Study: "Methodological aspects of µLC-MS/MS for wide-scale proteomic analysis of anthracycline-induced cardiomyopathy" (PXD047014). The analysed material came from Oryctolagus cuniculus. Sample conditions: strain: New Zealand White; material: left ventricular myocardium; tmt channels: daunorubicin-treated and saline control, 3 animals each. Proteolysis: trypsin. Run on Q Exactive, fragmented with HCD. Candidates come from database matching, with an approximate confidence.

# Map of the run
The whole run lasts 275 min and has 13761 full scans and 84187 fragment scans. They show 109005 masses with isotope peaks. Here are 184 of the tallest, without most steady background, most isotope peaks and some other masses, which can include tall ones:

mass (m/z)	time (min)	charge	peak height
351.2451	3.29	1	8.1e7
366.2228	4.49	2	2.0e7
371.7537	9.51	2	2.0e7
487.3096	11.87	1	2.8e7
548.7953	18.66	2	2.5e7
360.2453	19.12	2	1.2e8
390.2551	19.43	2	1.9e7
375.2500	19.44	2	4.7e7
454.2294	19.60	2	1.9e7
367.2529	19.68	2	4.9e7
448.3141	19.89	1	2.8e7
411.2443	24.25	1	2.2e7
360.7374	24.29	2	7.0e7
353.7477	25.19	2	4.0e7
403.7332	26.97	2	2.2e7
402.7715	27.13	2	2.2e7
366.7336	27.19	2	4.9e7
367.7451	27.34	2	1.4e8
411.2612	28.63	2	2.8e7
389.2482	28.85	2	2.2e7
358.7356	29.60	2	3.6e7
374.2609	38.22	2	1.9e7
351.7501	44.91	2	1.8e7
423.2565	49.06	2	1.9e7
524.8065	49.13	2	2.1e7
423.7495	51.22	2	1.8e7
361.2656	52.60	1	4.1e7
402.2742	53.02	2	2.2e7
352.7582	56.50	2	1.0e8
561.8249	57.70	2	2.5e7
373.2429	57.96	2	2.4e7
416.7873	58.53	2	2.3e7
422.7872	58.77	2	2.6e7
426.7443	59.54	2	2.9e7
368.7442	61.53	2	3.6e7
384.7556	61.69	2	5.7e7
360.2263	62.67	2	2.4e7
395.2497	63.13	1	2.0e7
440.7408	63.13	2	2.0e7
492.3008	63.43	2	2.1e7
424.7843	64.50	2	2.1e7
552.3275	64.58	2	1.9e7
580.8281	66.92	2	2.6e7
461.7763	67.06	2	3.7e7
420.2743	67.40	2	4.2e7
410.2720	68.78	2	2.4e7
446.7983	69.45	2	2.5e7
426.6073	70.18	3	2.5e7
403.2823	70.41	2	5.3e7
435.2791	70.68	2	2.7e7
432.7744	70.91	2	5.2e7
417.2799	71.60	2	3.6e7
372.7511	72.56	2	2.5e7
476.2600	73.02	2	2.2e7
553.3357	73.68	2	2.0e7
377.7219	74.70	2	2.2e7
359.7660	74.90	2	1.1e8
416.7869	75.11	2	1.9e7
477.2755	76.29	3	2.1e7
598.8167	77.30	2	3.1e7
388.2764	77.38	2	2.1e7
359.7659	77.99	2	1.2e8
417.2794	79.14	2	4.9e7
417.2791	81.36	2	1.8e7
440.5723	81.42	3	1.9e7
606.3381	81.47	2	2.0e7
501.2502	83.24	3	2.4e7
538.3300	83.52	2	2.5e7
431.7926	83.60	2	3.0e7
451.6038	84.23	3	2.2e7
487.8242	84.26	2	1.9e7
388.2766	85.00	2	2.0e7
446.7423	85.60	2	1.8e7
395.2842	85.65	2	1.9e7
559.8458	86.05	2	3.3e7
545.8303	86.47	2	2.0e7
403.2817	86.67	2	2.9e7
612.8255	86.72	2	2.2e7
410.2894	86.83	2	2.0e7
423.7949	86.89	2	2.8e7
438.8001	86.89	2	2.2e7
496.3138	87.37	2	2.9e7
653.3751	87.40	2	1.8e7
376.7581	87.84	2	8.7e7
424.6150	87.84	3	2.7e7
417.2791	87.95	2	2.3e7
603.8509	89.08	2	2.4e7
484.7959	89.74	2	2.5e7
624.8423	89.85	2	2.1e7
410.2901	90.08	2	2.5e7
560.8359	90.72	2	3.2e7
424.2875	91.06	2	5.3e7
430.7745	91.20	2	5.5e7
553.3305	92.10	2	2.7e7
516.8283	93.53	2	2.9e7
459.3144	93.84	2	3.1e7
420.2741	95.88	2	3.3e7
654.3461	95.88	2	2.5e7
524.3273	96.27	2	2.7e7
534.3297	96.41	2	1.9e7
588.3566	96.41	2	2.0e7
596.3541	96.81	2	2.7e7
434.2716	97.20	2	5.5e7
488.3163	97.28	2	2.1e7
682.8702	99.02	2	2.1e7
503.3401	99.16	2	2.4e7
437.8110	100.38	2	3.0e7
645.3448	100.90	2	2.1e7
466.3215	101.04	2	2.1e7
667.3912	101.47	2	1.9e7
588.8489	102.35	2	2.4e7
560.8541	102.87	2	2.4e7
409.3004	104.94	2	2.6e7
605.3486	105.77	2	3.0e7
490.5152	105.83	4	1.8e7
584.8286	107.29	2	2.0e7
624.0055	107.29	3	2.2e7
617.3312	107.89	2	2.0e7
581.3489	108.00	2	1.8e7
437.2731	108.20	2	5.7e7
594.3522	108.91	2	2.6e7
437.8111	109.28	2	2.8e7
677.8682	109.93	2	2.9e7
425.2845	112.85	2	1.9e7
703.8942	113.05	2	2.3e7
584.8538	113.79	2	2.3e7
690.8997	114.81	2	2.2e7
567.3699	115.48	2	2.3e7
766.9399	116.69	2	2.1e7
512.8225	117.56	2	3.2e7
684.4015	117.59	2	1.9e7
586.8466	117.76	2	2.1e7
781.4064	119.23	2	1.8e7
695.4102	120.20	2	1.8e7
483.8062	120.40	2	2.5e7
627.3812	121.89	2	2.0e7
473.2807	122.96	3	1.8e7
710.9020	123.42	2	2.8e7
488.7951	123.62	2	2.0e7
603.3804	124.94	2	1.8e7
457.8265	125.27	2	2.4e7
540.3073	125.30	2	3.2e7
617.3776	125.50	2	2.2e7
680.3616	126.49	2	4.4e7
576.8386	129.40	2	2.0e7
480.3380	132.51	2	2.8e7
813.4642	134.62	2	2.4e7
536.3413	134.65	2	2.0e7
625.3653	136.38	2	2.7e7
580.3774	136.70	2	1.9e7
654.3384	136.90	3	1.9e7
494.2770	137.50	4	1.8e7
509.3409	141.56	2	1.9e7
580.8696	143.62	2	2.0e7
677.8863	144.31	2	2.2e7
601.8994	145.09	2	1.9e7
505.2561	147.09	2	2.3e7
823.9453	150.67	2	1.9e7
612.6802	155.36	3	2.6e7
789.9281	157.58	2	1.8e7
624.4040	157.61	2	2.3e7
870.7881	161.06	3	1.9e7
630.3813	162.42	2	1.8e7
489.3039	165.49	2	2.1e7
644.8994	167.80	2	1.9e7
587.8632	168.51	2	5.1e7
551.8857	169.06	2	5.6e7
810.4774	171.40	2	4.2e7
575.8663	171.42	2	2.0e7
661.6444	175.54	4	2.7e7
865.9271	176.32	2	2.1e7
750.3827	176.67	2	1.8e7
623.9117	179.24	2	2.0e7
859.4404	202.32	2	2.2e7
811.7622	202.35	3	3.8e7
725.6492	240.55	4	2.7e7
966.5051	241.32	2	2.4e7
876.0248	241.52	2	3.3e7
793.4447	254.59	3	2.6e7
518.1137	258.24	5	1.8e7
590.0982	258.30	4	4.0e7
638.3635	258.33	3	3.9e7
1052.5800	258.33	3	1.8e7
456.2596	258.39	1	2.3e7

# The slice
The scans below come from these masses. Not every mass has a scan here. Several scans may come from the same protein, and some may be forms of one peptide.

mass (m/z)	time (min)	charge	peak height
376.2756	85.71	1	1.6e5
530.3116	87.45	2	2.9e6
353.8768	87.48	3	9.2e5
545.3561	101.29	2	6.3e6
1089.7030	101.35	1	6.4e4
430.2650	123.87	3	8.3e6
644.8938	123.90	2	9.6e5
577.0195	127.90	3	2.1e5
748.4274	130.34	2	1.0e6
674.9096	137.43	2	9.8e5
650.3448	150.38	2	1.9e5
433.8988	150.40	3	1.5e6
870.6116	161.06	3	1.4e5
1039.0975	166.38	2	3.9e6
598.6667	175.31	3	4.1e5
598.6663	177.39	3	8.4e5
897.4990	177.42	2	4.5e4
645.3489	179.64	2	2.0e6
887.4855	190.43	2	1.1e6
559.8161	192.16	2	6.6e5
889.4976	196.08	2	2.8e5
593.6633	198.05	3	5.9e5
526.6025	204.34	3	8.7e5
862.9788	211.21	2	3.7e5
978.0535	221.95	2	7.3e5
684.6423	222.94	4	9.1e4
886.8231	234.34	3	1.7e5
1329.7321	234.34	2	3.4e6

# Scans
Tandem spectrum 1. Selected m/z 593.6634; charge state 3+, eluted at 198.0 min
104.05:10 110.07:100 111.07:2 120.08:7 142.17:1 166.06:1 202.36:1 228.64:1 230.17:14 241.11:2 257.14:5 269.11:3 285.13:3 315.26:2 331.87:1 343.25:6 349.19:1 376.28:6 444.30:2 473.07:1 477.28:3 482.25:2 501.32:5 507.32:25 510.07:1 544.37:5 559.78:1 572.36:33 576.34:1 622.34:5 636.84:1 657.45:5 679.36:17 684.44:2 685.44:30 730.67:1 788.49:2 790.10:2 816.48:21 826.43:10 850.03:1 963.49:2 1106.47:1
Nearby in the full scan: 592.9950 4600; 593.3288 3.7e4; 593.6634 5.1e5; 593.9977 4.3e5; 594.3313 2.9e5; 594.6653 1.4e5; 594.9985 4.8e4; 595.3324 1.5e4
Proposed sequence: [TMT6plex]-LTGAIMHFGN[Deamidated]MK[TMT6plex] [0.99]
From: Myosin-7 (MYH7, G1TW48)
Marked peaks:
104.05 10 immonium M
110.07 100 immonium H
111.07 2 ?
120.08 7 immonium F
142.17 1 ?
166.06 1 ?
202.36 1 ?
228.64 1 ?
230.17 14 whole tag
241.11 2 int(MH-CO)
257.14 5 int(HF-CO)
269.11 3 int(MH)
285.13 3 int(HF)
315.26 2 a1+
331.87 1 ?
343.25 6 b1+
349.19 1 ?
376.28 6 y1+
444.30 2 b2+
473.07 1 ?
477.28 3 b7++
482.25 2 y6++
501.32 5 b3+
507.32 25 y2+
510.07 1 ?
544.37 5 a4+
559.78 1 ?
572.36 33 b4+
576.34 1 ?
622.34 5 y3+
636.84 1 b10++
657.45 5 a5+
679.36 17 y4+
684.44 2 ?
685.44 30 b5+
730.67 1 ?
788.49 2 a6+
790.10 2 ?
816.48 21 b6+
826.43 10 y5+
850.03 1 ?
963.49 2 y6+
1106.47 1 ?

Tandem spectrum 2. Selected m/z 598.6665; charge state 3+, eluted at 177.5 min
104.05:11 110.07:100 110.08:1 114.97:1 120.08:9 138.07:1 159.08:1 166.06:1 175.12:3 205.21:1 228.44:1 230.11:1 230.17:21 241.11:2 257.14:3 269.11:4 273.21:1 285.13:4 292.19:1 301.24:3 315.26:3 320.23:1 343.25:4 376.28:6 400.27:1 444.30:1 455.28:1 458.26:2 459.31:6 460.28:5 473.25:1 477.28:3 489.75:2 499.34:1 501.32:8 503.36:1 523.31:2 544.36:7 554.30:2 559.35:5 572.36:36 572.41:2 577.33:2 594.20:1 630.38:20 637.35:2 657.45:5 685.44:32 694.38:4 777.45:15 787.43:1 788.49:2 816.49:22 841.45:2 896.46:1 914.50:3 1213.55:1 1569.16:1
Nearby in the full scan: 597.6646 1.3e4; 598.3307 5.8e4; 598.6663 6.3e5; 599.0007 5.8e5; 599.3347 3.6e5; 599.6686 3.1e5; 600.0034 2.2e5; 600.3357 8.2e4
Against scan 1, this peptide measures about 15.01 Da heavier. The peaks in common include that scan's b1+, b2+, b3+, b4+, b5+, b6+, b7++ and y1+. Moved by the same mass, divided by the ion's charge: that scan's y3+ to 637.35, y4+ to 694.38, y5+ to 841.45, y6++ to 489.75.
Proposed sequence: [TMT6plex]-LTGAIMHFGNM[Oxidation]K[TMT6plex] [0.99]
From: Myosin-7 (MYH7, G1TW48)
Marked peaks:
104.05 11 immonium M
110.07 100 immonium H
110.08 1 ?
114.97 1 ?
120.08 9 immonium F
138.07 1 ?
159.08 1 int(TG)
166.06 1 ?
175.12 3 ?
205.21 1 ?
228.44 1 ?
230.11 1 int(TGA)
230.17 21 whole tag
241.11 2 int(MH-CO)
257.14 3 int(HF-CO)
269.11 4 int(MH)
273.21 1 ?
285.13 4 int(HF)
292.19 1 ?
301.24 3 ?
315.26 3 a1+
320.23 1 ?
343.25 4 b1+
376.28 6 y1+
400.27 1 ?
444.30 1 b2+
455.28 1 ?
458.26 2 ?
459.31 6 y2-CH4SO+
460.28 5 ?
473.25 1 ?
477.28 3 b7++
489.75 2 y6++
499.34 1 ?
501.32 8 b3+
503.36 1 ?
523.31 2 y2+
544.36 7 a4+
554.30 2 ?
559.35 5 ?
572.36 36 b4+
572.41 2 ?
577.33 2 precursor-CH4SO+++
594.20 1 ?
630.38 20 y4-CH4SO+
637.35 2 y3+
657.45 5 a5+
685.44 32 b5+
694.38 4 y4+
777.45 15 y5-CH4SO+
787.43 1 ?
788.49 2 a6+
816.49 22 b6+
841.45 2 y5+
896.46 1 ?
914.50 3 y6-CH4SO+
1213.55 1 ?
1569.16 1 ?

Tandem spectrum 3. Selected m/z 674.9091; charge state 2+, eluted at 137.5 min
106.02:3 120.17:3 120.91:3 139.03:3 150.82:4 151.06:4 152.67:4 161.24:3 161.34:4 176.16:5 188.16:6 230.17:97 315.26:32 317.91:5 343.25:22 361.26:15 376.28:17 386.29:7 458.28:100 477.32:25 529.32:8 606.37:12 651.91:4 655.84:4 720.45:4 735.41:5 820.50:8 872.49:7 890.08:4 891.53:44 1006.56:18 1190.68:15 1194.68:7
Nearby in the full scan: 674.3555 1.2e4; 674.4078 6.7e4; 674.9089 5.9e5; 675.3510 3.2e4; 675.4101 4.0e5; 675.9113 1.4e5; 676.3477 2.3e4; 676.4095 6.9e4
Proposed sequence: [TMT6plex]-IN[Deamidated]ATLETK[TMT6plex] [0.99]
From: Myosin-7 (MYH7, G1TW48)
Marked peaks:
106.02 3 ?
120.17 3 ?
120.91 3 ?
139.03 3 ?
150.82 4 ?
151.06 4 ?
152.67 4 ?
161.24 3 ?
161.34 4 ?
176.16 5 ?
188.16 6 ?
230.17 97 whole tag
315.26 32 a1+
317.91 5 ?
343.25 22 b1+
361.26 15 ?
376.28 17 y1+
386.29 7 ?
458.28 100 b2+
477.32 25 y2+
529.32 8 b3+
606.37 12 y3+
651.91 4 ?
655.84 4 ?
720.45 4 ?
735.41 5 ?
820.50 8 y5+
872.49 7 b6+
890.08 4 ?
891.53 44 y6+
1006.56 18 y7+
1190.68 15 ?
1194.68 7 ?

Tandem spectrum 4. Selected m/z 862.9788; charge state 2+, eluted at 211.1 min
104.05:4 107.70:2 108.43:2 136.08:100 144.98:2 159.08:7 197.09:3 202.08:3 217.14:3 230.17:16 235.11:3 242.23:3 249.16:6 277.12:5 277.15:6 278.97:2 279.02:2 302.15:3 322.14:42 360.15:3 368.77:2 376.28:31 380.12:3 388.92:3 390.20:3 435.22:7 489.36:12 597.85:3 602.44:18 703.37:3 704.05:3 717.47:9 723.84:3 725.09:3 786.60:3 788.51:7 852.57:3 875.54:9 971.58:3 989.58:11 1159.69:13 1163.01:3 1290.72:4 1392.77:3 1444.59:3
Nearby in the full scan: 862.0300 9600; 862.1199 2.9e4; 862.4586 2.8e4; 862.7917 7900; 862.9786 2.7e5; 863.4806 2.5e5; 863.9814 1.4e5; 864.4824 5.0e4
Proposed sequence: SAYLMGLNSADLLK[TMT6plex] [0.99]
From: Myosin-7 (MYH7, G1TW48)
Marked peaks:
104.05 4 immonium M
107.70 2 ?
108.43 2 ?
136.08 100 immonium Y
144.98 2 ?
159.08 7 b2+
197.09 3 ?
202.08 3 int(NS)
217.14 3 ?
230.17 16 whole tag
235.11 3 int(AY)
242.23 3 ?
249.16 6 int(YL-CO)
277.12 5 ?
277.15 6 int(YL)
278.97 2 ?
279.02 2 ?
302.15 3 int(LMG)
322.14 42 b3+
360.15 3 ?
368.77 2 ?
376.28 31 y1+
380.12 3 ?
388.92 3 ?
390.20 3 ?
435.22 7 b4+
489.36 12 y2+
597.85 3 ?
602.44 18 y3+
703.37 3 ?
704.05 3 ?
717.47 9 y4+
723.84 3 ?
725.09 3 ?
786.60 3 ?
788.51 7 y5+
852.57 3 ?
875.54 9 y6+
971.58 3 ?
989.58 11 y7+
1159.69 13 y9+
1163.01 3 ?
1290.72 4 y10+
1392.77 3 ?
1444.59 3 ?

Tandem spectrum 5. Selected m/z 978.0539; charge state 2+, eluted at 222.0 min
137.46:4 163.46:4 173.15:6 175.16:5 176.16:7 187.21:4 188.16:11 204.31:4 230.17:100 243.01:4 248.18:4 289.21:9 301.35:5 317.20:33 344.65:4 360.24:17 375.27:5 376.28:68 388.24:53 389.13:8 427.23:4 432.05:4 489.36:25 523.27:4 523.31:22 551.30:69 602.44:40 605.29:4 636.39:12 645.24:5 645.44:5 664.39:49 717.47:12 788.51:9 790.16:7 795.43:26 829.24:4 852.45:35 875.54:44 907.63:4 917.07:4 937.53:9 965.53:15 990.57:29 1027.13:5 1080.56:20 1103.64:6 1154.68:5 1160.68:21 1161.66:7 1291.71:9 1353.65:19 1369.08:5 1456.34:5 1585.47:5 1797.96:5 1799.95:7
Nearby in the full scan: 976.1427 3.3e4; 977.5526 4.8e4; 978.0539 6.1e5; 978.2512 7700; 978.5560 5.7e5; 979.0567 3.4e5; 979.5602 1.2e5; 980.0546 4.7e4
Against scan 4, this peptide measures about 230.15 Da heavier. Shared peaks include that scan's y1+, y2+, y3+, y4+, y5+ and y6+.
Proposed sequence: [TMT6plex]-SAYLMGLN[Deamidated]SADLLK[TMT6plex] [0.99]
From: Myosin-7 (MYH7, G1TW48)
Marked peaks:
137.46 4 ?
163.46 4 ?
173.15 6 ?
175.16 5 ?
176.16 7 ?
187.21 4 ?
188.16 11 ?
204.31 4 ?
230.17 100 whole tag
243.01 4 ?
248.18 4 ?
289.21 9 a1+
301.35 5 ?
317.20 33 b1+
344.65 4 ?
360.24 17 a2+
375.27 5 ?
376.28 68 y1+
388.24 53 b2+
389.13 8 int(N[Deamidated]SAD)
427.23 4 ?
432.05 4 ?
489.36 25 y2+
523.27 4 ?
523.31 22 a3+
551.30 69 b3+
602.44 40 y3+
605.29 4 ?
636.39 12 a4+
645.24 5 ?
645.44 5 ?
664.39 49 b4+
717.47 12 y4+
788.51 9 y5+
790.16 7 ?
795.43 26 b5+
829.24 4 ?
852.45 35 b6+
875.54 44 y6+
907.63 4 ?
917.07 4 ?
937.53 9 a7+
965.53 15 b7+
990.57 29 y7+
1027.13 5 ?
1080.56 20 b8+
1103.64 6 y8+
1154.68 5 ?
1160.68 21 y9+
1161.66 7 ?
1291.71 9 y10+
1353.65 19 b11+
1369.08 5 ?
1456.34 5 ?
1585.47 5 ?
1797.96 5 ?
1799.95 7 ?

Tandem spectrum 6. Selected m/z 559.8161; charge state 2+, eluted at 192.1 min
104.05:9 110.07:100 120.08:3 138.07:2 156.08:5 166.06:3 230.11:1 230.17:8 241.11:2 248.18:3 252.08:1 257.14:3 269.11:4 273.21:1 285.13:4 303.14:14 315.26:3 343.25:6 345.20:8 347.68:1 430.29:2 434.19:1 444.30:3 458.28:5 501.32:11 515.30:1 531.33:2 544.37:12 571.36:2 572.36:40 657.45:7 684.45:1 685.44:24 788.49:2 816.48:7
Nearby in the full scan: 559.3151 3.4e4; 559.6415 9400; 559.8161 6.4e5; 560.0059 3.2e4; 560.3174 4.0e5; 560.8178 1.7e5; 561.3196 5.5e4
Against scan 1, this peptide measures about 660.35 Da lighter. The peaks in common include scan 1's b1+, b2+, b3+, b4+, b5+ and b6+. Moved by the same mass: that scan's y6+ to 303.14 (y2+ here).
Proposed sequence: [TMT6plex]-LTGAIMHF [0.99]
From: Myosin-7 (MYH7, G1TW48)
Marked peaks:
104.05 9 immonium M
110.07 100 immonium H
120.08 3 immonium F
138.07 2 ?
156.08 5 ?
166.06 3 ?
230.11 1 int(TGA)
230.17 8 whole tag
241.11 2 int(MH-CO)
248.18 3 ?
252.08 1 ?
257.14 3 ?
269.11 4 int(MH)
273.21 1 ?
285.13 4 y2-H2O+
303.14 14 y2+
315.26 3 a1+
343.25 6 b1+
345.20 8 ?
347.68 1 ?
430.29 2 ?
434.19 1 y3+
444.30 3 b2+
458.28 5 ?
501.32 11 b3+
515.30 1 ?
531.33 2 ?
544.37 12 a4+
571.36 2 ?
572.36 40 b4+
657.45 7 a5+
684.45 1 ?
685.44 24 b5+
788.49 2 a6+
816.48 7 b6+

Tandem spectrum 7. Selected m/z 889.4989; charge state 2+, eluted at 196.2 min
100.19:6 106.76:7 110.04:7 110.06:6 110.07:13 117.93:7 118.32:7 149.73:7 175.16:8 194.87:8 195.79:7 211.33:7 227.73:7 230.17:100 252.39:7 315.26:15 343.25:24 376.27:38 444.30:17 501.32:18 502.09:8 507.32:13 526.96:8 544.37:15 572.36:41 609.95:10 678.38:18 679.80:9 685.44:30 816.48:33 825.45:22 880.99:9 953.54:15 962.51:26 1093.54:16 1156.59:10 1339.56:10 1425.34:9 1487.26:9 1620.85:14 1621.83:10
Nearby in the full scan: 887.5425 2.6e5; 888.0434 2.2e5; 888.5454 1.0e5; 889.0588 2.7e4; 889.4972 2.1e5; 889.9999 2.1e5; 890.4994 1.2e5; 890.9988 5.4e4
Relative to scan 1, the neutral mass is about 0.99 Da lighter. Recurring here: scan 1's b1+, b2+, b3+, b4+, b5+, b6+, y1+ and y2+. Shifted by that mass: that scan's y4+ to 678.38, y5+ to 825.45, y6+ to 962.51.
Proposed sequence: [TMT6plex]-LTGAIMHFGNMK[TMT6plex] [0.99]
From: Myosin-7 (MYH7, G1TW48)
Marked peaks:
100.19 6 ?
106.76 7 ?
110.04 7 ?
110.06 6 ?
110.07 13 immonium H
117.93 7 ?
118.32 7 ?
149.73 7 ?
175.16 8 ?
194.87 8 ?
195.79 7 ?
211.33 7 ?
227.73 7 ?
230.17 100 whole tag
252.39 7 ?
315.26 15 a1+
343.25 24 b1+
376.27 38 y1+
444.30 17 b2+
501.32 18 b3+
502.09 8 ?
507.32 13 y2+
526.96 8 ?
544.37 15 a4+
572.36 41 b4+
609.95 10 ?
678.38 18 y4+
679.80 9 ?
685.44 30 b5+
816.48 33 b6+
825.45 22 y5+
880.99 9 precursor-NH3++
953.54 15 b7+
962.51 26 y6+
1093.54 16 y7+
1156.59 10 ?
1339.56 10 ?
1425.34 9 ?
1487.26 9 ?
1620.85 14 ?
1621.83 10 ?

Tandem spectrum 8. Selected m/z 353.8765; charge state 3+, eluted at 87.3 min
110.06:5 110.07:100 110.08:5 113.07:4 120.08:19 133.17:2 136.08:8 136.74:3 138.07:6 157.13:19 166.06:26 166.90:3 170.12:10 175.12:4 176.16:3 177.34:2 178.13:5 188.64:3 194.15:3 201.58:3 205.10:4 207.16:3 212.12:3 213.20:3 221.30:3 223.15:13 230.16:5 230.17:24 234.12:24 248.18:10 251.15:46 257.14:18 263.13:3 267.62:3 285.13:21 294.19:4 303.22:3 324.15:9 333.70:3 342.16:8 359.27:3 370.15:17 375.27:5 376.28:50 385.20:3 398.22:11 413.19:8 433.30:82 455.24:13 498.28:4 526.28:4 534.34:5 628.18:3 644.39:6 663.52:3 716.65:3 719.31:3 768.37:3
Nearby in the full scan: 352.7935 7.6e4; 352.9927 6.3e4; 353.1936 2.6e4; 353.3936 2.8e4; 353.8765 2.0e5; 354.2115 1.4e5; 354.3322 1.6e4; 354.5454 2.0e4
Proposed sequence: IHFGATGK[TMT6plex] [0.99]
From: Myosin-7 (MYH7, G1TW48)
Marked peaks:
110.06 5 ?
110.07 100 immonium H
110.08 5 ?
113.07 4 ?
120.08 19 immonium F
133.17 2 ?
136.08 8 ?
136.74 3 ?
138.07 6 ?
157.13 19 ?
166.06 26 ?
166.90 3 ?
170.12 10 ?
175.12 4 ?
176.16 3 ?
177.34 2 ?
178.13 5 ?
188.64 3 y1++
194.15 3 ?
201.58 3 ?
205.10 4 int(FG)
207.16 3 ?
212.12 3 ?
213.20 3 ?
221.30 3 ?
223.15 13 a2+
230.16 5 ?
230.17 24 whole tag
234.12 24 ?
248.18 10 ?
251.15 46 b2+
257.14 18 int(HF-CO)
263.13 3 ?
267.62 3 ?
285.13 21 int(HF)
294.19 4 y4-H2O++
303.22 3 ?
324.15 9 ?
333.70 3 ?
342.16 8 int(HFG)
359.27 3 ?
370.15 17 ?
375.27 5 ?
376.28 50 y1+
385.20 3 ?
398.22 11 b3+
413.19 8 int(HFGA)
433.30 82 y2+
455.24 13 b4+
498.28 4 a5+
526.28 4 b5+
534.34 5 y3+
628.18 3 ?
644.39 6 y5-H2O+
663.52 3 ?
716.65 3 ?
719.31 3 ?
768.37 3 ?

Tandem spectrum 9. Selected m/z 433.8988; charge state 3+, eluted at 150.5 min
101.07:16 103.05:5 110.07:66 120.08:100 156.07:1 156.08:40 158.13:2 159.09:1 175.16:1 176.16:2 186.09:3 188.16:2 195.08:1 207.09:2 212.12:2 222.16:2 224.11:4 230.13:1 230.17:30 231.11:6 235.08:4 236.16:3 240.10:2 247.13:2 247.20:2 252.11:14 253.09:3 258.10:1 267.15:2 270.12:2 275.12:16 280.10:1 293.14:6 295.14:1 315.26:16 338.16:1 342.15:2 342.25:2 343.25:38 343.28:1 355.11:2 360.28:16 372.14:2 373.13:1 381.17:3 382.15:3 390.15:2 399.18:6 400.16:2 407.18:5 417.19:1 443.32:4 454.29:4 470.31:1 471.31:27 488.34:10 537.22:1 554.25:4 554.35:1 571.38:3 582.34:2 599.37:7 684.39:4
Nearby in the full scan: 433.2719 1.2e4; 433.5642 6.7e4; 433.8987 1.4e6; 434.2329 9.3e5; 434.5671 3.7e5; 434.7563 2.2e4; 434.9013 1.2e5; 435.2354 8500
Proposed sequence: [TMT6plex]-LQQFFNHH [0.99]
From: Myosin-7 (MYH7, G1TW48)
Marked peaks:
101.07 16 immonium Q
103.05 5 ?
110.07 66 immonium H
120.08 100 immonium F
156.07 1 ?
156.08 40 y1+
158.13 2 ?
159.09 1 ?
175.16 1 ?
176.16 2 ?
186.09 3 ?
188.16 2 ?
195.08 1 ?
207.09 2 ?
212.12 2 ?
222.16 2 ?
224.11 4 int(NH-CO)
230.13 1 ?
230.17 30 whole tag
231.11 6 ?
235.08 4 ?
236.16 3 ?
240.10 2 ?
247.13 2 ?
247.20 2 ?
252.11 14 int(NH)
253.09 3 ?
258.10 1 ?
267.15 2 int(FF-CO)
270.12 2 ?
275.12 16 y2-H2O+
280.10 1 ?
293.14 6 y2+
295.14 1 int(FF)
315.26 16 a1+
338.16 1 ?
342.15 2 ?
342.25 2 ?
343.25 38 b1+
343.28 1 ?
355.11 2 ?
360.28 16 ?
372.14 2 ?
373.13 1 ?
381.17 3 ?
382.15 3 ?
390.15 2 y3-NH3+
399.18 6 int(FNH)
400.16 2 ?
407.18 5 y3+
417.19 1 ?
443.32 4 a2+
454.29 4 b2-NH3+
470.31 1 ?
471.31 27 b2+
488.34 10 ?
537.22 1 y4-NH3+
554.25 4 y4+
554.35 1 ?
571.38 3 a3+
582.34 2 b3-NH3+
599.37 7 b3+
684.39 4 ?

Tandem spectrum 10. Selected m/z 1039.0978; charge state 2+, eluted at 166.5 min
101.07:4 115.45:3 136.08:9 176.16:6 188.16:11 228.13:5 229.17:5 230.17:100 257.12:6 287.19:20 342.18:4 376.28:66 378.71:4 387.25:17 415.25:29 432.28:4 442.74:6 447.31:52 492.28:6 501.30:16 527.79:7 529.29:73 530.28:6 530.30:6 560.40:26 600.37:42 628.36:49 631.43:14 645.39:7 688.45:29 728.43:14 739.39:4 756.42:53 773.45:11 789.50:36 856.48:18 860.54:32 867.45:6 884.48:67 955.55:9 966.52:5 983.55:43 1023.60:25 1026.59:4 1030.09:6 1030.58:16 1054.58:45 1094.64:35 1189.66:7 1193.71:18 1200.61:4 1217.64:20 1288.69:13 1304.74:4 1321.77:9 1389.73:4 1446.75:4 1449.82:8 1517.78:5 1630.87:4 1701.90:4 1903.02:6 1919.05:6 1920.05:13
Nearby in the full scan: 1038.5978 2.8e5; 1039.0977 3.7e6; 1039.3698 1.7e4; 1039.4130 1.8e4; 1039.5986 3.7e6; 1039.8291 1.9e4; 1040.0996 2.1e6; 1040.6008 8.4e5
Proposed sequence: [TMT6plex]-GQNVQQVAYATGALAK[TMT6plex] [0.99]
From: Myosin-7 (MYH7, G1TW48)
Marked peaks:
101.07 4 immonium Q
115.45 3 ?
136.08 9 immonium Y
176.16 6 ?
188.16 11 ?
228.13 5 int(VQ)
229.17 5 ?
230.17 100 whole tag
257.12 6 int(QQ)
287.19 20 b1+
342.18 4 int(QNV)
376.28 66 y1+
378.71 4 ?
387.25 17 a2+
415.25 29 b2+
432.28 4 ?
442.74 6 ?
447.31 52 y2+
492.28 6 ?
501.30 16 a3+
527.79 7 ?
529.29 73 b3+
530.28 6 ?
530.30 6 ?
560.40 26 y3+
600.37 42 a4+
628.36 49 b4+
631.43 14 y4+
645.39 7 ?
688.45 29 y5+
728.43 14 a5+
739.39 4 b5-NH3+
756.42 53 b5+
773.45 11 ?
789.50 36 y6+
856.48 18 a6+
860.54 32 y7+
867.45 6 b6-NH3+
884.48 67 b6+
955.55 9 a7+
966.52 5 b7-NH3+
983.55 43 b7+
1023.60 25 y8+
1026.59 4 a8+
1030.09 6 precursor-H2O++
1030.58 16 precursor-NH3++
1054.58 45 b8+
1094.64 35 y9+
1189.66 7 a9+
1193.71 18 y10+
1200.61 4 b9-NH3+
1217.64 20 b9+
1288.69 13 b10+
1304.74 4 y11-NH3+
1321.77 9 y11+
1389.73 4 b11+
1446.75 4 b12+
1449.82 8 y12+
1517.78 5 b13+
1630.87 4 b14+
1701.90 4 b15+
1903.02 6 ?
1919.05 6 ?
1920.05 13 ?

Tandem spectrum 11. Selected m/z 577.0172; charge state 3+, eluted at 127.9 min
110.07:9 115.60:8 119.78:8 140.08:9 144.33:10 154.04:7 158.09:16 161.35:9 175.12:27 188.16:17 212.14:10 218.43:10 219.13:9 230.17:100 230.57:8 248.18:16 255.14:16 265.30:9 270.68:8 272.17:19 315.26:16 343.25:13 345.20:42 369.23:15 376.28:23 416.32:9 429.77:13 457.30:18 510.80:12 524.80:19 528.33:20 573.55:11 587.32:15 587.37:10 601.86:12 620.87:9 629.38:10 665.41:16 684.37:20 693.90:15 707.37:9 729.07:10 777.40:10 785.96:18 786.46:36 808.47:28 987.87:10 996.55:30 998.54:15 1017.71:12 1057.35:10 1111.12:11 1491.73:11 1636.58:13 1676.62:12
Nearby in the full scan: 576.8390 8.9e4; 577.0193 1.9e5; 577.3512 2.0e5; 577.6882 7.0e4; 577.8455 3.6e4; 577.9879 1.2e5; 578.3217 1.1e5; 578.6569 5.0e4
Proposed sequence: [TMT6plex]-INATLETK[TMT6plex]QPR [0.99]
From: Myosin-7 (MYH7, G1TW48)
Marked peaks:
110.07 9 ?
115.60 8 ?
119.78 8 ?
140.08 9 ?
144.33 10 ?
154.04 7 ?
158.09 16 y1-NH3+
161.35 9 ?
175.12 27 y1+
188.16 17 ?
212.14 10 ?
218.43 10 ?
219.13 9 ?
230.17 100 whole tag
230.57 8 ?
248.18 16 ?
255.14 16 y2-NH3+
265.30 9 ?
270.68 8 ?
272.17 19 y2+
315.26 16 a1+
343.25 13 b1+
345.20 42 ?
369.23 15 ?
376.28 23 ?
416.32 9 ?
429.77 13 y5++
457.30 18 b2+
510.80 12 ?
524.80 19 ?
528.33 20 b3+
573.55 11 ?
587.32 15 ?
587.37 10 int(TK[TMT6plex]Q)
601.86 12 ?
620.87 9 ?
629.38 10 b4+
665.41 16 b8++
684.37 20 ?
693.90 15 y10++
707.37 9 ?
729.07 10 ?
777.40 10 ?
785.96 18 ?
786.46 36 ?
808.47 28 ?
987.87 10 ?
996.55 30 ?
998.54 15 ?
1017.71 12 ?
1057.35 10 ?
1111.12 11 ?
1491.73 11 ?
1636.58 13 ?
1676.62 12 ?

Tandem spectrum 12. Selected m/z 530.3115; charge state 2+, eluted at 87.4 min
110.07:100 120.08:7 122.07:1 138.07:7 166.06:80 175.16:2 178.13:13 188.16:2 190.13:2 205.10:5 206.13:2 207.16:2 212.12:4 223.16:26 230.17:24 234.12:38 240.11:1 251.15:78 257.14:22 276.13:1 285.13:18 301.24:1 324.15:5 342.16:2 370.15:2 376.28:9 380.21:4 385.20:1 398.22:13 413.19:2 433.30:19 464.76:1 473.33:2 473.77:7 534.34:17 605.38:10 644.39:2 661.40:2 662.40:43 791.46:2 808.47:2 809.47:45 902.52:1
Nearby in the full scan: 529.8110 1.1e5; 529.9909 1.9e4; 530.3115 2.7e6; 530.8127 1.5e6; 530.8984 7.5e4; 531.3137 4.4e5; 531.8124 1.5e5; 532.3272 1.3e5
The same neutral mass as scan 8, in a different charge state and at about the same time. The peaks in common include scan 8's b2+, b3+, y1+, y2+ and y3+.
Proposed sequence: IHFGATGK[TMT6plex] [0.99]
From: Myosin-7 (MYH7, G1TW48)
Marked peaks:
110.07 100 immonium H
120.08 7 immonium F
122.07 1 ?
138.07 7 ?
166.06 80 ?
175.16 2 ?
178.13 13 ?
188.16 2 ?
190.13 2 ?
205.10 5 int(FG)
206.13 2 ?
207.16 2 ?
212.12 4 ?
223.16 26 a2+
230.17 24 whole tag
234.12 38 ?
240.11 1 ?
251.15 78 b2+
257.14 22 int(HF-CO)
276.13 1 int(FGA)
285.13 18 int(HF)
301.24 1 ?
324.15 5 ?
342.16 2 int(HFG)
370.15 2 ?
376.28 9 y1+
380.21 4 b3-H2O+
385.20 1 ?
398.22 13 b3+
413.19 2 int(HFGA)
433.30 19 y2+
464.76 1 y7-H2O++
473.33 2 ?
473.77 7 y7++
534.34 17 y3+
605.38 10 y4+
644.39 2 y5-H2O+
661.40 2 ?
662.40 43 y5+
791.46 2 y6-H2O+
808.47 2 ?
809.47 45 y6+
902.52 1 ?

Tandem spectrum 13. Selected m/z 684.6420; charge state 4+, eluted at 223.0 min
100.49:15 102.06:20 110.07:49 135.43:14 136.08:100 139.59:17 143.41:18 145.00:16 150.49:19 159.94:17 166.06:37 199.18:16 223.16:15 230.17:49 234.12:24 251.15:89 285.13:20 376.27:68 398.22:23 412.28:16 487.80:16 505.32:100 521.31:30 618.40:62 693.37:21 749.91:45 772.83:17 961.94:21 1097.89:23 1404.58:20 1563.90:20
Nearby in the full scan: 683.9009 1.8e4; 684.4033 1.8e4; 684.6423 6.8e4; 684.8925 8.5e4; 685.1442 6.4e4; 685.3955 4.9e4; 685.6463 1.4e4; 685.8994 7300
Compared with scan 12, this peptide measures about 1675.93 Da heavier. Shared peaks include scan 12's b2+, b3+ and y1+.
Proposed sequence: IHFGATGK[TMT6plex]LASADIETYLLEK[TMT6plex] [0.90]
From: Myosin-7 (MYH7, G1TW48)
Marked peaks:
100.49 15 ?
102.06 20 immonium E
110.07 49 immonium H
135.43 14 ?
136.08 100 immonium Y
139.59 17 ?
143.41 18 ?
145.00 16 ?
150.49 19 ?
159.94 17 ?
166.06 37 ?
199.18 16 ?
223.16 15 a2+
230.17 49 whole tag
234.12 24 ?
251.15 89 b2+
285.13 20 int(HF)
376.27 68 y1+
398.22 23 b3+
412.28 16 ?
487.80 16 ?
505.32 100 y2+
521.31 30 b8++
618.40 62 y3+
693.37 21 ?
749.91 45 b13++
772.83 17 ?
961.94 21 ?
1097.89 23 ?
1404.58 20 ?
1563.90 20 ?

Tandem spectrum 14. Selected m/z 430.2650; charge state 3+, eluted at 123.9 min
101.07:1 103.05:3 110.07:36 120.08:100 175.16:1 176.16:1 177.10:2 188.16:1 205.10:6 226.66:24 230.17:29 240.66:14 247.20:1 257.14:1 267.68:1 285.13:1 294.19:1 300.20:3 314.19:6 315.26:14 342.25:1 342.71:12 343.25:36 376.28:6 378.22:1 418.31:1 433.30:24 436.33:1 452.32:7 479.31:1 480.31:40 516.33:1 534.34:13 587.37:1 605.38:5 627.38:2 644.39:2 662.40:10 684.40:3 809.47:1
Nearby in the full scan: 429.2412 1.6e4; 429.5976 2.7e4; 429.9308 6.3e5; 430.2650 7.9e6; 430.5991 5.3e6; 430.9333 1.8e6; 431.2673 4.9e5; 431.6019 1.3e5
Compared with scan 12, the neutral mass is about 229.16 Da heavier. Shared peaks include scan 12's y1+, y2+, y3+, y4+, y5+ and y6+. Moved by the same mass: scan 12's b2+ to 480.31, b3+ to 627.38.
Proposed sequence: [TMT6plex]-IHFGATGK[TMT6plex] [0.99]
From: Myosin-7 (MYH7, G1TW48)
Marked peaks:
101.07 1 ?
103.05 3 ?
110.07 36 immonium H
120.08 100 immonium F
175.16 1 ?
176.16 1 ?
177.10 2 int(FG-CO)
188.16 1 ?
205.10 6 int(FG)
226.66 24 ?
230.17 29 whole tag
240.66 14 b2++
247.20 1 ?
257.14 1 int(HF-CO)
267.68 1 y3++
285.13 1 int(HF)
294.19 1 y4-H2O++
300.20 3 ?
314.19 6 b3++
315.26 14 a1+
342.25 1 ?
342.71 12 b4++
343.25 36 b1+
376.28 6 y1+
378.22 1 b5++
418.31 1 ?
433.30 24 y2+
436.33 1 ?
452.32 7 a2+
479.31 1 ?
480.31 40 b2+
516.33 1 y3-H2O+
534.34 13 y3+
587.37 1 y4-H2O+
605.38 5 y4+
627.38 2 b3+
644.39 2 y5-H2O+
662.40 10 y5+
684.40 3 b4+
809.47 1 y6+

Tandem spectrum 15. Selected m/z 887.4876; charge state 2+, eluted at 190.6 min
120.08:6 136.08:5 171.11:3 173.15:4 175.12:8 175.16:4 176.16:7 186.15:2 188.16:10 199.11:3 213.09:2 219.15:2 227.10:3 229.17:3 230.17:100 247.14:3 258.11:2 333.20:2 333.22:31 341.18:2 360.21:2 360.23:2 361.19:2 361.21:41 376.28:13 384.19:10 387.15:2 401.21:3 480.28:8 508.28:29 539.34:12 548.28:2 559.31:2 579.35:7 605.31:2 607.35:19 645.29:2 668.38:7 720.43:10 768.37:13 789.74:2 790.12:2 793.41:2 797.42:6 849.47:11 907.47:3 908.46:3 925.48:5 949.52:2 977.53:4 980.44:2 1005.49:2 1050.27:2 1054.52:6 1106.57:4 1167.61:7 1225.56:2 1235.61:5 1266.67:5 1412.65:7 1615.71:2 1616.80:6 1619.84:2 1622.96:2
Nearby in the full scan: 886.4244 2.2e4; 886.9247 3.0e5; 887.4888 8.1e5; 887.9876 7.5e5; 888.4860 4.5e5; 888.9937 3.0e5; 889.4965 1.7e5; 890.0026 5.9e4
Proposed sequence: [TMT6plex]-MFVLEQEEYK[TMT6plex] [0.90]
From: Myosin-7 (MYH7, G1TW48) (or a close relative)
Marked peaks:
120.08 6 immonium F
136.08 5 immonium Y
171.11 3 ?
173.15 4 ?
175.12 8 ?
175.16 4 ?
176.16 7 ?
186.15 2 ?
188.16 10 ?
199.11 3 ?
213.09 2 ?
219.15 2 int(FV-CO)
227.10 3 ?
229.17 3 ?
230.17 100 whole tag
247.14 3 int(FV)
258.11 2 int(EQ)
333.20 2 ?
333.22 31 a1+
341.18 2 ?
360.21 2 ?
360.23 2 int(FVL)
361.19 2 ?
361.21 41 b1+
376.28 13 y1+
384.19 10 ?
387.15 2 int(EQE)
401.21 3 ?
480.28 8 a2+
508.28 29 b2+
539.34 12 y2+
548.28 2 ?
559.31 2 ?
579.35 7 a3+
605.31 2 ?
607.35 19 b3+
645.29 2 ?
668.38 7 y3+
720.43 10 b4+
768.37 13 ?
789.74 2 ?
790.12 2 ?
793.41 2 ?
797.42 6 y4+
849.47 11 b5+
907.47 3 y5-H2O+
908.46 3 y5-NH3+
925.48 5 y5+
949.52 2 ?
977.53 4 b6+
980.44 2 ?
1005.49 2 ?
1050.27 2 ?
1054.52 6 y6+
1106.57 4 b7+
1167.61 7 y7+
1225.56 2 ?
1235.61 5 b8+
1266.67 5 y8+
1412.65 7 ?
1615.71 2 ?
1616.80 6 ?
1619.84 2 ?
1622.96 2 ?

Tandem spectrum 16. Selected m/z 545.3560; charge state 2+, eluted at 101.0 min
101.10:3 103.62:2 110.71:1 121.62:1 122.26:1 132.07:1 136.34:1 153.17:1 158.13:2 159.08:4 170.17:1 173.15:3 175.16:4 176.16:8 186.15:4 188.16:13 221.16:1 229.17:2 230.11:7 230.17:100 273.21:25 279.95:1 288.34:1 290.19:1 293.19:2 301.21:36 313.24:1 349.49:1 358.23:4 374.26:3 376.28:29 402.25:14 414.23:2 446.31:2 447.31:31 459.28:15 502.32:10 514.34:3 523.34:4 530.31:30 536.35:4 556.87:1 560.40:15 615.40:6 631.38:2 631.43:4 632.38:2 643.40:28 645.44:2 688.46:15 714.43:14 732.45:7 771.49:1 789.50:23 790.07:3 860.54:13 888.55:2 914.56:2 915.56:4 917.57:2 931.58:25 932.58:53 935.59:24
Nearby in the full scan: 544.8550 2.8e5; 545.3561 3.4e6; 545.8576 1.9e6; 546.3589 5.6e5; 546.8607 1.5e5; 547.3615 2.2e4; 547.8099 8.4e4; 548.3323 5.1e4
Against scan 10, this peptide measures about 987.48 Da lighter. The peaks in common include scan 10's y1+, y2+, y3+, y4+, y5+ and y6+. Moved by the same mass: that scan's b10+ to 301.21 (b1+ here), b11+ to 402.25 (b2+ here), b12+ to 459.28 (b3+ here), b13+ to 530.31 (b4+ here), b14+ to 643.40 (b5+ here).
Proposed sequence: [TMT6plex]-ATGALAK[TMT6plex] [0.99]
From: Myosin-7 (MYH7, G1TW48)
Marked peaks:
101.10 3 ?
103.62 2 ?
110.71 1 ?
121.62 1 ?
122.26 1 ?
132.07 1 ?
136.34 1 ?
153.17 1 ?
158.13 2 ?
159.08 4 int(TG)
170.17 1 ?
173.15 3 ?
175.16 4 ?
176.16 8 ?
186.15 4 ?
188.16 13 ?
221.16 1 ?
229.17 2 ?
230.11 7 int(TGA)
230.17 100 whole tag
273.21 25 a1+
279.95 1 ?
288.34 1 ?
290.19 1 ?
293.19 2 ?
301.21 36 b1+
313.24 1 ?
349.49 1 ?
358.23 4 ?
374.26 3 a2+
376.28 29 y1+
402.25 14 b2+
414.23 2 ?
446.31 2 ?
447.31 31 y2+
459.28 15 b3+
502.32 10 a4+
514.34 3 ?
523.34 4 ?
530.31 30 b4+
536.35 4 precursor-H2O++
556.87 1 ?
560.40 15 y3+
615.40 6 a5+
631.38 2 ?
631.43 4 y4+
632.38 2 ?
643.40 28 b5+
645.44 2 ?
688.46 15 y5+
714.43 14 b6+
732.45 7 ?
771.49 1 y6-H2O+
789.50 23 y6+
790.07 3 ?
860.54 13 ?
888.55 2 ?
914.56 2 ?
915.56 4 ?
917.57 2 ?
931.58 25 ?
932.58 53 ?
935.59 24 ?

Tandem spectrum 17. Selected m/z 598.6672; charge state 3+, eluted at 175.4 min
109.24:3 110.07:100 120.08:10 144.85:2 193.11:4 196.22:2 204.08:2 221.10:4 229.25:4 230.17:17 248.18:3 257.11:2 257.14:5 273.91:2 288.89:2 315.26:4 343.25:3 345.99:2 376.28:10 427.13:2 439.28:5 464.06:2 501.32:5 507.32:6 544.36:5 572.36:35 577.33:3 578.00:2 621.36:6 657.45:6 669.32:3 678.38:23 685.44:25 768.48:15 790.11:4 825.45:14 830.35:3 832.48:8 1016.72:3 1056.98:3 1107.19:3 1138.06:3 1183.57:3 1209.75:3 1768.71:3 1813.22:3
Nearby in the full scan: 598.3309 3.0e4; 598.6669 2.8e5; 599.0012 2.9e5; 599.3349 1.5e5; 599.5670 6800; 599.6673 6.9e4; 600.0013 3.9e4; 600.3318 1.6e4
Same precursor as scan 2, but 2 min earlier. A modification may sit on another residue here, which would move the fragments between the two sites. The peaks in common include that scan's b1+, b3+, b4+, b5+ and y1+.
Proposed sequence: [TMT6plex]-LTGAIM[Oxidation]HFGNMK[TMT6plex] [0.99]
From: Myosin-7 (MYH7, G1TW48)
Marked peaks:
109.24 3 ?
110.07 100 immonium H
120.08 10 immonium F
144.85 2 ?
193.11 4 ?
196.22 2 ?
204.08 2 ?
221.10 4 ?
229.25 4 ?
230.17 17 whole tag
248.18 3 ?
257.11 2 ?
257.14 5 ?
273.91 2 ?
288.89 2 ?
315.26 4 a1+
343.25 3 b1+
345.99 2 ?
376.28 10 y1+
427.13 2 ?
439.28 5 ?
464.06 2 ?
501.32 5 b3+
507.32 6 y2+
544.36 5 a4+
572.36 35 b4+
577.33 3 precursor-CH4SO+++
578.00 2 ?
621.36 6 y3+
657.45 6 a5+
669.32 3 ?
678.38 23 y4+
685.44 25 b5+
768.48 15 b6-CH4SO+
790.11 4 ?
825.45 14 y5+
830.35 3 ?
832.48 8 b6+
1016.72 3 ?
1056.98 3 ?
1107.19 3 ?
1138.06 3 ?
1183.57 3 ?
1209.75 3 ?
1768.71 3 ?
1813.22 3 ?

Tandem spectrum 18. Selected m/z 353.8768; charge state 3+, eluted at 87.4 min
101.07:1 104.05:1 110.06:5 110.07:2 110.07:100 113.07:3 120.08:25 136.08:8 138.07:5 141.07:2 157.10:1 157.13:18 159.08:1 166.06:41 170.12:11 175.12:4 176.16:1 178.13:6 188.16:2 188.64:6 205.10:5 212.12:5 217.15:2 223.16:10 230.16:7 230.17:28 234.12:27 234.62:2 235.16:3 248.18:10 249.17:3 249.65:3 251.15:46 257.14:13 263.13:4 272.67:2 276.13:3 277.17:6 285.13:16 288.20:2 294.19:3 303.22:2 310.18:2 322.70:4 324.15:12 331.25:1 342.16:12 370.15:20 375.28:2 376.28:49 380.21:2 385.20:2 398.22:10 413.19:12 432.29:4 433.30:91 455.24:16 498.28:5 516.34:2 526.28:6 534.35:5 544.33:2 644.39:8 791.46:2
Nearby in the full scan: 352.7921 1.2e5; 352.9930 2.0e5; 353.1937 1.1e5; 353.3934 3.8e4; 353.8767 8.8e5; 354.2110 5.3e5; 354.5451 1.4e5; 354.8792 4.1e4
The same neutral mass as scan 12, in a different charge state and at about the same time. Recurring here: that scan's b2+, b3+, y1+, y2+ and y3+.
Proposed sequence: IHFGATGK[TMT6plex] [0.99]
From: Myosin-7 (MYH7, G1TW48)
Marked peaks:
101.07 1 ?
104.05 1 ?
110.06 5 ?
110.07 2 ?
110.07 100 immonium H
113.07 3 ?
120.08 25 immonium F
136.08 8 ?
138.07 5 ?
141.07 2 int(TG-H2O)
157.10 1 ?
157.13 18 ?
159.08 1 int(TG)
166.06 41 ?
170.12 11 ?
175.12 4 ?
176.16 1 ?
178.13 6 ?
188.16 2 ?
188.64 6 y1++
205.10 5 int(FG)
212.12 5 ?
217.15 2 y2++
223.16 10 a2+
230.16 7 ?
230.17 28 whole tag
234.12 27 ?
234.62 2 ?
235.16 3 ?
248.18 10 ?
249.17 3 ?
249.65 3 ?
251.15 46 b2+
257.14 13 int(HF-CO)
263.13 4 ?
272.67 2 ?
276.13 3 int(FGA)
277.17 6 ?
285.13 16 int(HF)
288.20 2 ?
294.19 3 y4-H2O++
303.22 2 ?
310.18 2 ?
322.70 4 y5-H2O++
324.15 12 ?
331.25 1 ?
342.16 12 int(HFG)
370.15 20 ?
375.28 2 ?
376.28 49 y1+
380.21 2 b3-H2O+
385.20 2 ?
398.22 10 b3+
413.19 12 int(HFGA)
432.29 4 ?
433.30 91 y2+
455.24 16 b4+
498.28 5 a5+
516.34 2 y3-H2O+
526.28 6 b5+
534.35 5 y3+
544.33 2 ?
644.39 8 y5-H2O+
791.46 2 y6-H2O+

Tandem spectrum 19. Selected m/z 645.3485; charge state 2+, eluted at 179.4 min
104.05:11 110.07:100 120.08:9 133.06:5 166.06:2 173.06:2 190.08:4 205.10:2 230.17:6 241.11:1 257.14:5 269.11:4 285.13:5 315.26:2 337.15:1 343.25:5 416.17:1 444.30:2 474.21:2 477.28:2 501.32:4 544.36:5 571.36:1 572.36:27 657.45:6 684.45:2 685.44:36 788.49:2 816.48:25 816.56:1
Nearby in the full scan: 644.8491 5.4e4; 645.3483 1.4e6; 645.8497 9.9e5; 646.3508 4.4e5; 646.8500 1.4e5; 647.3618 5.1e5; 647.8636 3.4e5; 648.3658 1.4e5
Compared with scan 6, the neutral mass is about 171.06 Da heavier. Shared peaks include scan 6's b1+, b2+, b3+, b4+, b5+ and b6+. Shifted by that mass: that scan's y2+ to 474.21 (y4+ here).
Proposed sequence: [TMT6plex]-LTGAIMHFGN [0.99]
From: Myosin-7 (MYH7, G1TW48)
Marked peaks:
104.05 11 immonium M
110.07 100 immonium H
120.08 9 immonium F
133.06 5 y1+
166.06 2 ?
173.06 2 y2-NH3+
190.08 4 y2+
205.10 2 int(FG)
230.17 6 whole tag
241.11 1 int(MH-CO)
257.14 5 int(HF-CO)
269.11 4 int(MH)
285.13 5 int(HF)
315.26 2 a1+
337.15 1 y3+
343.25 5 b1+
416.17 1 int(MHF)
444.30 2 b2+
474.21 2 y4+
477.28 2 b7++
501.32 4 b3+
544.36 5 a4+
571.36 1 ?
572.36 27 b4+
657.45 6 a5+
684.45 2 ?
685.44 36 b5+
788.49 2 a6+
816.48 25 b6+
816.56 1 ?

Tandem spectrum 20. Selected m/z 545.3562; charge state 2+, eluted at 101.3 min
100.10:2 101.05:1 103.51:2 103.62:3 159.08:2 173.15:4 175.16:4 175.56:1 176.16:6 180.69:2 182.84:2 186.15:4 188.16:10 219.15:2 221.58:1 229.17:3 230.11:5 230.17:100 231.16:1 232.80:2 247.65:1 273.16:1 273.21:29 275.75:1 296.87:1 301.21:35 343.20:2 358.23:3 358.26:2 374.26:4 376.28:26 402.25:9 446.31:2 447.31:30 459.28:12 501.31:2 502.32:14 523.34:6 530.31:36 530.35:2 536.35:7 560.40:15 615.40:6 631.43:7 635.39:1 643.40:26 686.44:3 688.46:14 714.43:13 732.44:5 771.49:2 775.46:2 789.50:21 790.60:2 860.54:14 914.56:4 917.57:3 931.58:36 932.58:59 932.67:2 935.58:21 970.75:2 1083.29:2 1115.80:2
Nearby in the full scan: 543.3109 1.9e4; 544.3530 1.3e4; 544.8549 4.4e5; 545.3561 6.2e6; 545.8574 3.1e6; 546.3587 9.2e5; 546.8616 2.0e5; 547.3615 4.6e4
Same precursor as scan 16 and at about the same time. Shared peaks include that scan's b5+, b6+, y1+, y2+, y3+, y4+, y5+ and y6+.
Proposed sequence: [TMT6plex]-ATGALAK[TMT6plex] [0.99]
From: Myosin-7 (MYH7, G1TW48)
Marked peaks:
100.10 2 ?
101.05 1 ?
103.51 2 ?
103.62 3 ?
159.08 2 int(TG)
173.15 4 ?
175.16 4 ?
175.56 1 ?
176.16 6 ?
180.69 2 ?
182.84 2 ?
186.15 4 ?
188.16 10 ?
219.15 2 ?
221.58 1 ?
229.17 3 ?
230.11 5 int(TGA)
230.17 100 whole tag
231.16 1 ?
232.80 2 ?
247.65 1 ?
273.16 1 ?
273.21 29 a1+
275.75 1 ?
296.87 1 ?
301.21 35 b1+
343.20 2 int(TGAL)
358.23 3 ?
358.26 2 y1-H2O+
374.26 4 a2+
376.28 26 y1+
402.25 9 b2+
446.31 2 ?
447.31 30 y2+
459.28 12 b3+
501.31 2 ?
502.32 14 a4+
523.34 6 ?
530.31 36 b4+
530.35 2 ?
536.35 7 precursor-H2O++
560.40 15 y3+
615.40 6 a5+
631.43 7 y4+
635.39 1 ?
643.40 26 b5+
686.44 3 a6+
688.46 14 y5+
714.43 13 b6+
732.44 5 ?
771.49 2 y6-H2O+
775.46 2 ?
789.50 21 y6+
790.60 2 ?
860.54 14 ?
914.56 4 ?
917.57 3 ?
931.58 36 ?
932.58 59 ?
932.67 2 ?
935.58 21 ?
970.75 2 ?
1083.29 2 ?
1115.80 2 ?

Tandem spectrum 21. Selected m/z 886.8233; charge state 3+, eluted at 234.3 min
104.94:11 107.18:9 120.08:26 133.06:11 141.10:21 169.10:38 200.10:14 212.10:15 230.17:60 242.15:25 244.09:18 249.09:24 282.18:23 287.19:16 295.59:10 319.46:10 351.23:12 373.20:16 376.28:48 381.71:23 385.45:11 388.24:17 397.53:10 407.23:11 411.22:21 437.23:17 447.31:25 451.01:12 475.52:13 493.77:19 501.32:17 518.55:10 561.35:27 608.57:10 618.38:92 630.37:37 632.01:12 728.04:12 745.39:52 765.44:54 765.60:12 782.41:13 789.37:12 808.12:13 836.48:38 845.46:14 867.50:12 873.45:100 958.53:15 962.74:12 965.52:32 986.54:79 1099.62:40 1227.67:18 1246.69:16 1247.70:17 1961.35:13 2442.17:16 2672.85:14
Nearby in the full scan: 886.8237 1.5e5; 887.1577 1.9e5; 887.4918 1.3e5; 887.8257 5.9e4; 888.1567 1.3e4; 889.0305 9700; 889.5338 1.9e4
Proposed sequence: [TMT6plex]-GTLEDQIIQANPALEAFGNAK[TMT6plex] [0.99]
From: Myosin-7 (MYH7, G1TW48)
Marked peaks:
104.94 11 ?
107.18 9 ?
120.08 26 immonium F
133.06 11 ?
141.10 21 int(PA-CO)
169.10 38 int(PA)
200.10 14 int(QA)
212.10 15 int(NP)
230.17 60 whole tag
242.15 25 int(QI)
244.09 18 int(DQ)
249.09 24 ?
282.18 23 int(PAL)
287.19 16 b1+
295.59 10 ?
319.46 10 ?
351.23 12 ?
373.20 16 ?
376.28 48 y1+
381.71 23 ?
385.45 11 ?
388.24 17 b2+
397.53 10 ?
407.23 11 ?
411.22 21 int(PALE)
437.23 17 ?
447.31 25 y2+
451.01 12 ?
475.52 13 ?
493.77 19 ?
501.32 17 b3+
518.55 10 ?
561.35 27 y3+
608.57 10 ?
618.38 92 y4+
630.37 37 b4+
632.01 12 ?
728.04 12 ?
745.39 52 b5+
765.44 54 y5+
765.60 12 ?
782.41 13 ?
789.37 12 ?
808.12 13 ?
836.48 38 y6+
845.46 14 a6+
867.50 12 ?
873.45 100 b6+
958.53 15 a7+
962.74 12 ?
965.52 32 y7+
986.54 79 b7+
1099.62 40 b8+
1227.67 18 b9+
1246.69 16 y10+
1247.70 17 y10+ isotope
1961.35 13 ?
2442.17 16 ?
2672.85 14 ?

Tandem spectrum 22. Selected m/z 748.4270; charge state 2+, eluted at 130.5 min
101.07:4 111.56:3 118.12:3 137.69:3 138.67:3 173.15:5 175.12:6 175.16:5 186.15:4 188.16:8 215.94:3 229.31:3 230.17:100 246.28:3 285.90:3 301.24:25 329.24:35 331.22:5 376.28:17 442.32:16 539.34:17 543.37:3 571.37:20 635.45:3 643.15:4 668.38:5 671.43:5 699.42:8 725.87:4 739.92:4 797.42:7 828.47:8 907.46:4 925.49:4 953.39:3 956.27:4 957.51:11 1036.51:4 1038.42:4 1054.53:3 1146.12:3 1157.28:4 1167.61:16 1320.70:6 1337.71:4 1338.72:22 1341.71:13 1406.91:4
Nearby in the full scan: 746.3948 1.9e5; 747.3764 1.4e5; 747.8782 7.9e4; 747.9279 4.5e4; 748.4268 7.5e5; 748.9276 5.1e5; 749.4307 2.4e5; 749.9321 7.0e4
Compared with scan 15, the neutral mass is about 278.12 Da lighter. Recurring here: that scan's y1+, y2+, y3+, y4+, y5+, y6+ and y7+. Moved by the same mass: scan 15's b5+ to 571.37 (b3+ here), b6+ to 699.42 (b4+ here), b7+ to 828.47 (b5+ here), b8+ to 957.51 (b6+ here).
Proposed sequence: [TMT6plex]-VLEQEEYK[TMT6plex] [0.99]
From: Myosin-7 (MYH7, G1TW48) (or a close relative)
Marked peaks:
101.07 4 immonium Q
111.56 3 ?
118.12 3 ?
137.69 3 ?
138.67 3 ?
173.15 5 ?
175.12 6 ?
175.16 5 ?
186.15 4 ?
188.16 8 ?
215.94 3 ?
229.31 3 ?
230.17 100 whole tag
246.28 3 ?
285.90 3 ?
301.24 25 a1+
329.24 35 b1+
331.22 5 ?
376.28 17 y1+
442.32 16 b2+
539.34 17 y2+
543.37 3 a3+
571.37 20 b3+
635.45 3 ?
643.15 4 ?
668.38 5 y3+
671.43 5 a4+
699.42 8 b4+
725.87 4 ?
739.92 4 precursor-NH3++
797.42 7 y4+
828.47 8 b5+
907.46 4 ?
925.49 4 y5+
953.39 3 ?
956.27 4 ?
957.51 11 b6+
1036.51 4 y6-H2O+
1038.42 4 ?
1054.53 3 y6+
1146.12 3 ?
1157.28 4 ?
1167.61 16 y7+
1320.70 6 ?
1337.71 4 ?
1338.72 22 ?
1341.71 13 ?
1406.91 4 ?

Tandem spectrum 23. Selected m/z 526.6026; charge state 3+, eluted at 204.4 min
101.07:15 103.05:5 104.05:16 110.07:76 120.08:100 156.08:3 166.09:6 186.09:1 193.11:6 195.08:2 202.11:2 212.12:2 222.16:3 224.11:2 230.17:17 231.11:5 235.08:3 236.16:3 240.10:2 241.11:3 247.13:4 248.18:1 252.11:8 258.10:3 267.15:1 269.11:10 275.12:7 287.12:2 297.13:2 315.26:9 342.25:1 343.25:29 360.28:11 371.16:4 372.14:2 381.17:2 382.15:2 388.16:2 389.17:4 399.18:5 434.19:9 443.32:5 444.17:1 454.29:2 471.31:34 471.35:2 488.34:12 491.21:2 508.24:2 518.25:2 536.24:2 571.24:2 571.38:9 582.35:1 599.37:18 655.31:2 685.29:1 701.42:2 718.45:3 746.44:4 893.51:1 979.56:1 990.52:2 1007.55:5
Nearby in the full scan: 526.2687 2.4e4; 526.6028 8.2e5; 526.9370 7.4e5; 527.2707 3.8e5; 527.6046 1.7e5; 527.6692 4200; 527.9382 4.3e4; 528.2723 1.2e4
Compared with scan 9, the neutral mass is about 278.11 Da heavier. The peaks in common include that scan's b1+, b2+ and b3+. Moved by the same mass: scan 9's y1+ to 434.19 (y3+ here), y2+ to 571.24 (y4+ here), y3+ to 685.29 (y5+ here).
Proposed sequence: [TMT6plex]-LQQFFNHHMF [0.99]
From: Myosin-7 (MYH7, G1TW48)
Marked peaks:
101.07 15 immonium Q
103.05 5 ?
104.05 16 immonium M
110.07 76 immonium H
120.08 100 immonium F
156.08 3 ?
166.09 6 y1+
186.09 1 ?
193.11 6 ?
195.08 2 ?
202.11 2 ?
212.12 2 ?
222.16 3 ?
224.11 2 int(NH-CO)
230.17 17 whole tag
231.11 5 ?
235.08 3 ?
236.16 3 ?
240.10 2 ?
241.11 3 int(HM-CO)
247.13 4 int(HH-CO)
248.18 1 ?
252.11 8 int(NH)
258.10 3 ?
267.15 1 ?
269.11 10 int(HM)
275.12 7 int(HH)
287.12 2 ?
297.13 2 y2+
315.26 9 a1+
342.25 1 ?
343.25 29 b1+
360.28 11 ?
371.16 4 ?
372.14 2 ?
381.17 2 ?
382.15 2 ?
388.16 2 ?
389.17 4 int(NHH)
399.18 5 int(FNH)
434.19 9 y3+
443.32 5 a2+
444.17 1 ?
454.29 2 b2-NH3+
471.31 34 b2+
471.35 2 ?
488.34 12 ?
491.21 2 ?
508.24 2 ?
518.25 2 ?
536.24 2 int(FNHH)
571.24 2 y4+
571.38 9 a3+
582.35 1 b3-NH3+
599.37 18 b3+
655.31 2 ?
685.29 1 y5+
701.42 2 ?
718.45 3 a4+
746.44 4 b4+
893.51 1 b5+
979.56 1 a6+
990.52 2 b6-NH3+
1007.55 5 b6+

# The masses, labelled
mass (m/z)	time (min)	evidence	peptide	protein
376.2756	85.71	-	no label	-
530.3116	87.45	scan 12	IHFGATGK[TMT6plex]	MYH7
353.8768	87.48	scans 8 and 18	IHFGATGK[TMT6plex]	MYH7
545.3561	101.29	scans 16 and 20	[TMT6plex]-ATGALAK[TMT6plex]	MYH7
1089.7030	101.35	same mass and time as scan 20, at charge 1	[TMT6plex]-ATGALAK[TMT6plex]	MYH7
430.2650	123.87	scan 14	[TMT6plex]-IHFGATGK[TMT6plex]	MYH7
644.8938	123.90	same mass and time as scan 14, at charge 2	[TMT6plex]-IHFGATGK[TMT6plex]	MYH7
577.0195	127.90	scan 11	[TMT6plex]-INATLETK[TMT6plex]QPR	MYH7
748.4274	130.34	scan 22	[TMT6plex]-VLEQEEYK[TMT6plex]	MYH7 (or a close relative)
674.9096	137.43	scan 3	[TMT6plex]-IN[Deamidated]ATLETK[TMT6plex]	MYH7
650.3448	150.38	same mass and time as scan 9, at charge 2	[TMT6plex]-LQQFFNHH	MYH7
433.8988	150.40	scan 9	[TMT6plex]-LQQFFNHH	MYH7
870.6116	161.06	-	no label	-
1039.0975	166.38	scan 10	[TMT6plex]-GQNVQQVAYATGALAK[TMT6plex]	MYH7
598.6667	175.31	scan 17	[TMT6plex]-LTGAIM[Oxidation]HFGNMK[TMT6plex]	MYH7
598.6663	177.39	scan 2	[TMT6plex]-LTGAIMHFGNM[Oxidation]K[TMT6plex]	MYH7
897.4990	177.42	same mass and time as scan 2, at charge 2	[TMT6plex]-LTGAIMHFGNM[Oxidation]K[TMT6plex]	MYH7
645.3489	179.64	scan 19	[TMT6plex]-LTGAIMHFGN	MYH7
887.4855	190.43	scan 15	[TMT6plex]-MFVLEQEEYK[TMT6plex]	MYH7 (or a close relative)
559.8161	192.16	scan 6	[TMT6plex]-LTGAIMHF	MYH7
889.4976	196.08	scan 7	[TMT6plex]-LTGAIMHFGNMK[TMT6plex]	MYH7
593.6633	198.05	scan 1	[TMT6plex]-LTGAIMHFGN[Deamidated]MK[TMT6plex]	MYH7
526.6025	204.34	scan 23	[TMT6plex]-LQQFFNHHMF	MYH7
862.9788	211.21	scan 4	SAYLMGLNSADLLK[TMT6plex]	MYH7
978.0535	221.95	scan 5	[TMT6plex]-SAYLMGLN[Deamidated]SADLLK[TMT6plex]	MYH7
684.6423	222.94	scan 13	IHFGATGK[TMT6plex]LASADIETYLLEK[TMT6plex]	MYH7
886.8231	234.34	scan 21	[TMT6plex]-GTLEDQIIQANPALEAFGNAK[TMT6plex]	MYH7
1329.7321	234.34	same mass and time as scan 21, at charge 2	[TMT6plex]-GTLEDQIIQANPALEAFGNAK[TMT6plex]	MYH7

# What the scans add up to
- Scans 1, 2, 3, 4, 5, 6, 7, 8, 9, 10, 11, 12, 13, 14, 15, 16, 17, 18, 19, 20, 21, 22 and 23: 15 peptides of Myosin-7 (MYH7, G1TW48). These scans cover residues 214-234, 250-270, 352-363, 384-397, 414-429, 443-453 and 485-502 of its 1935 residues. 2 of the peptides could also come from a close relative.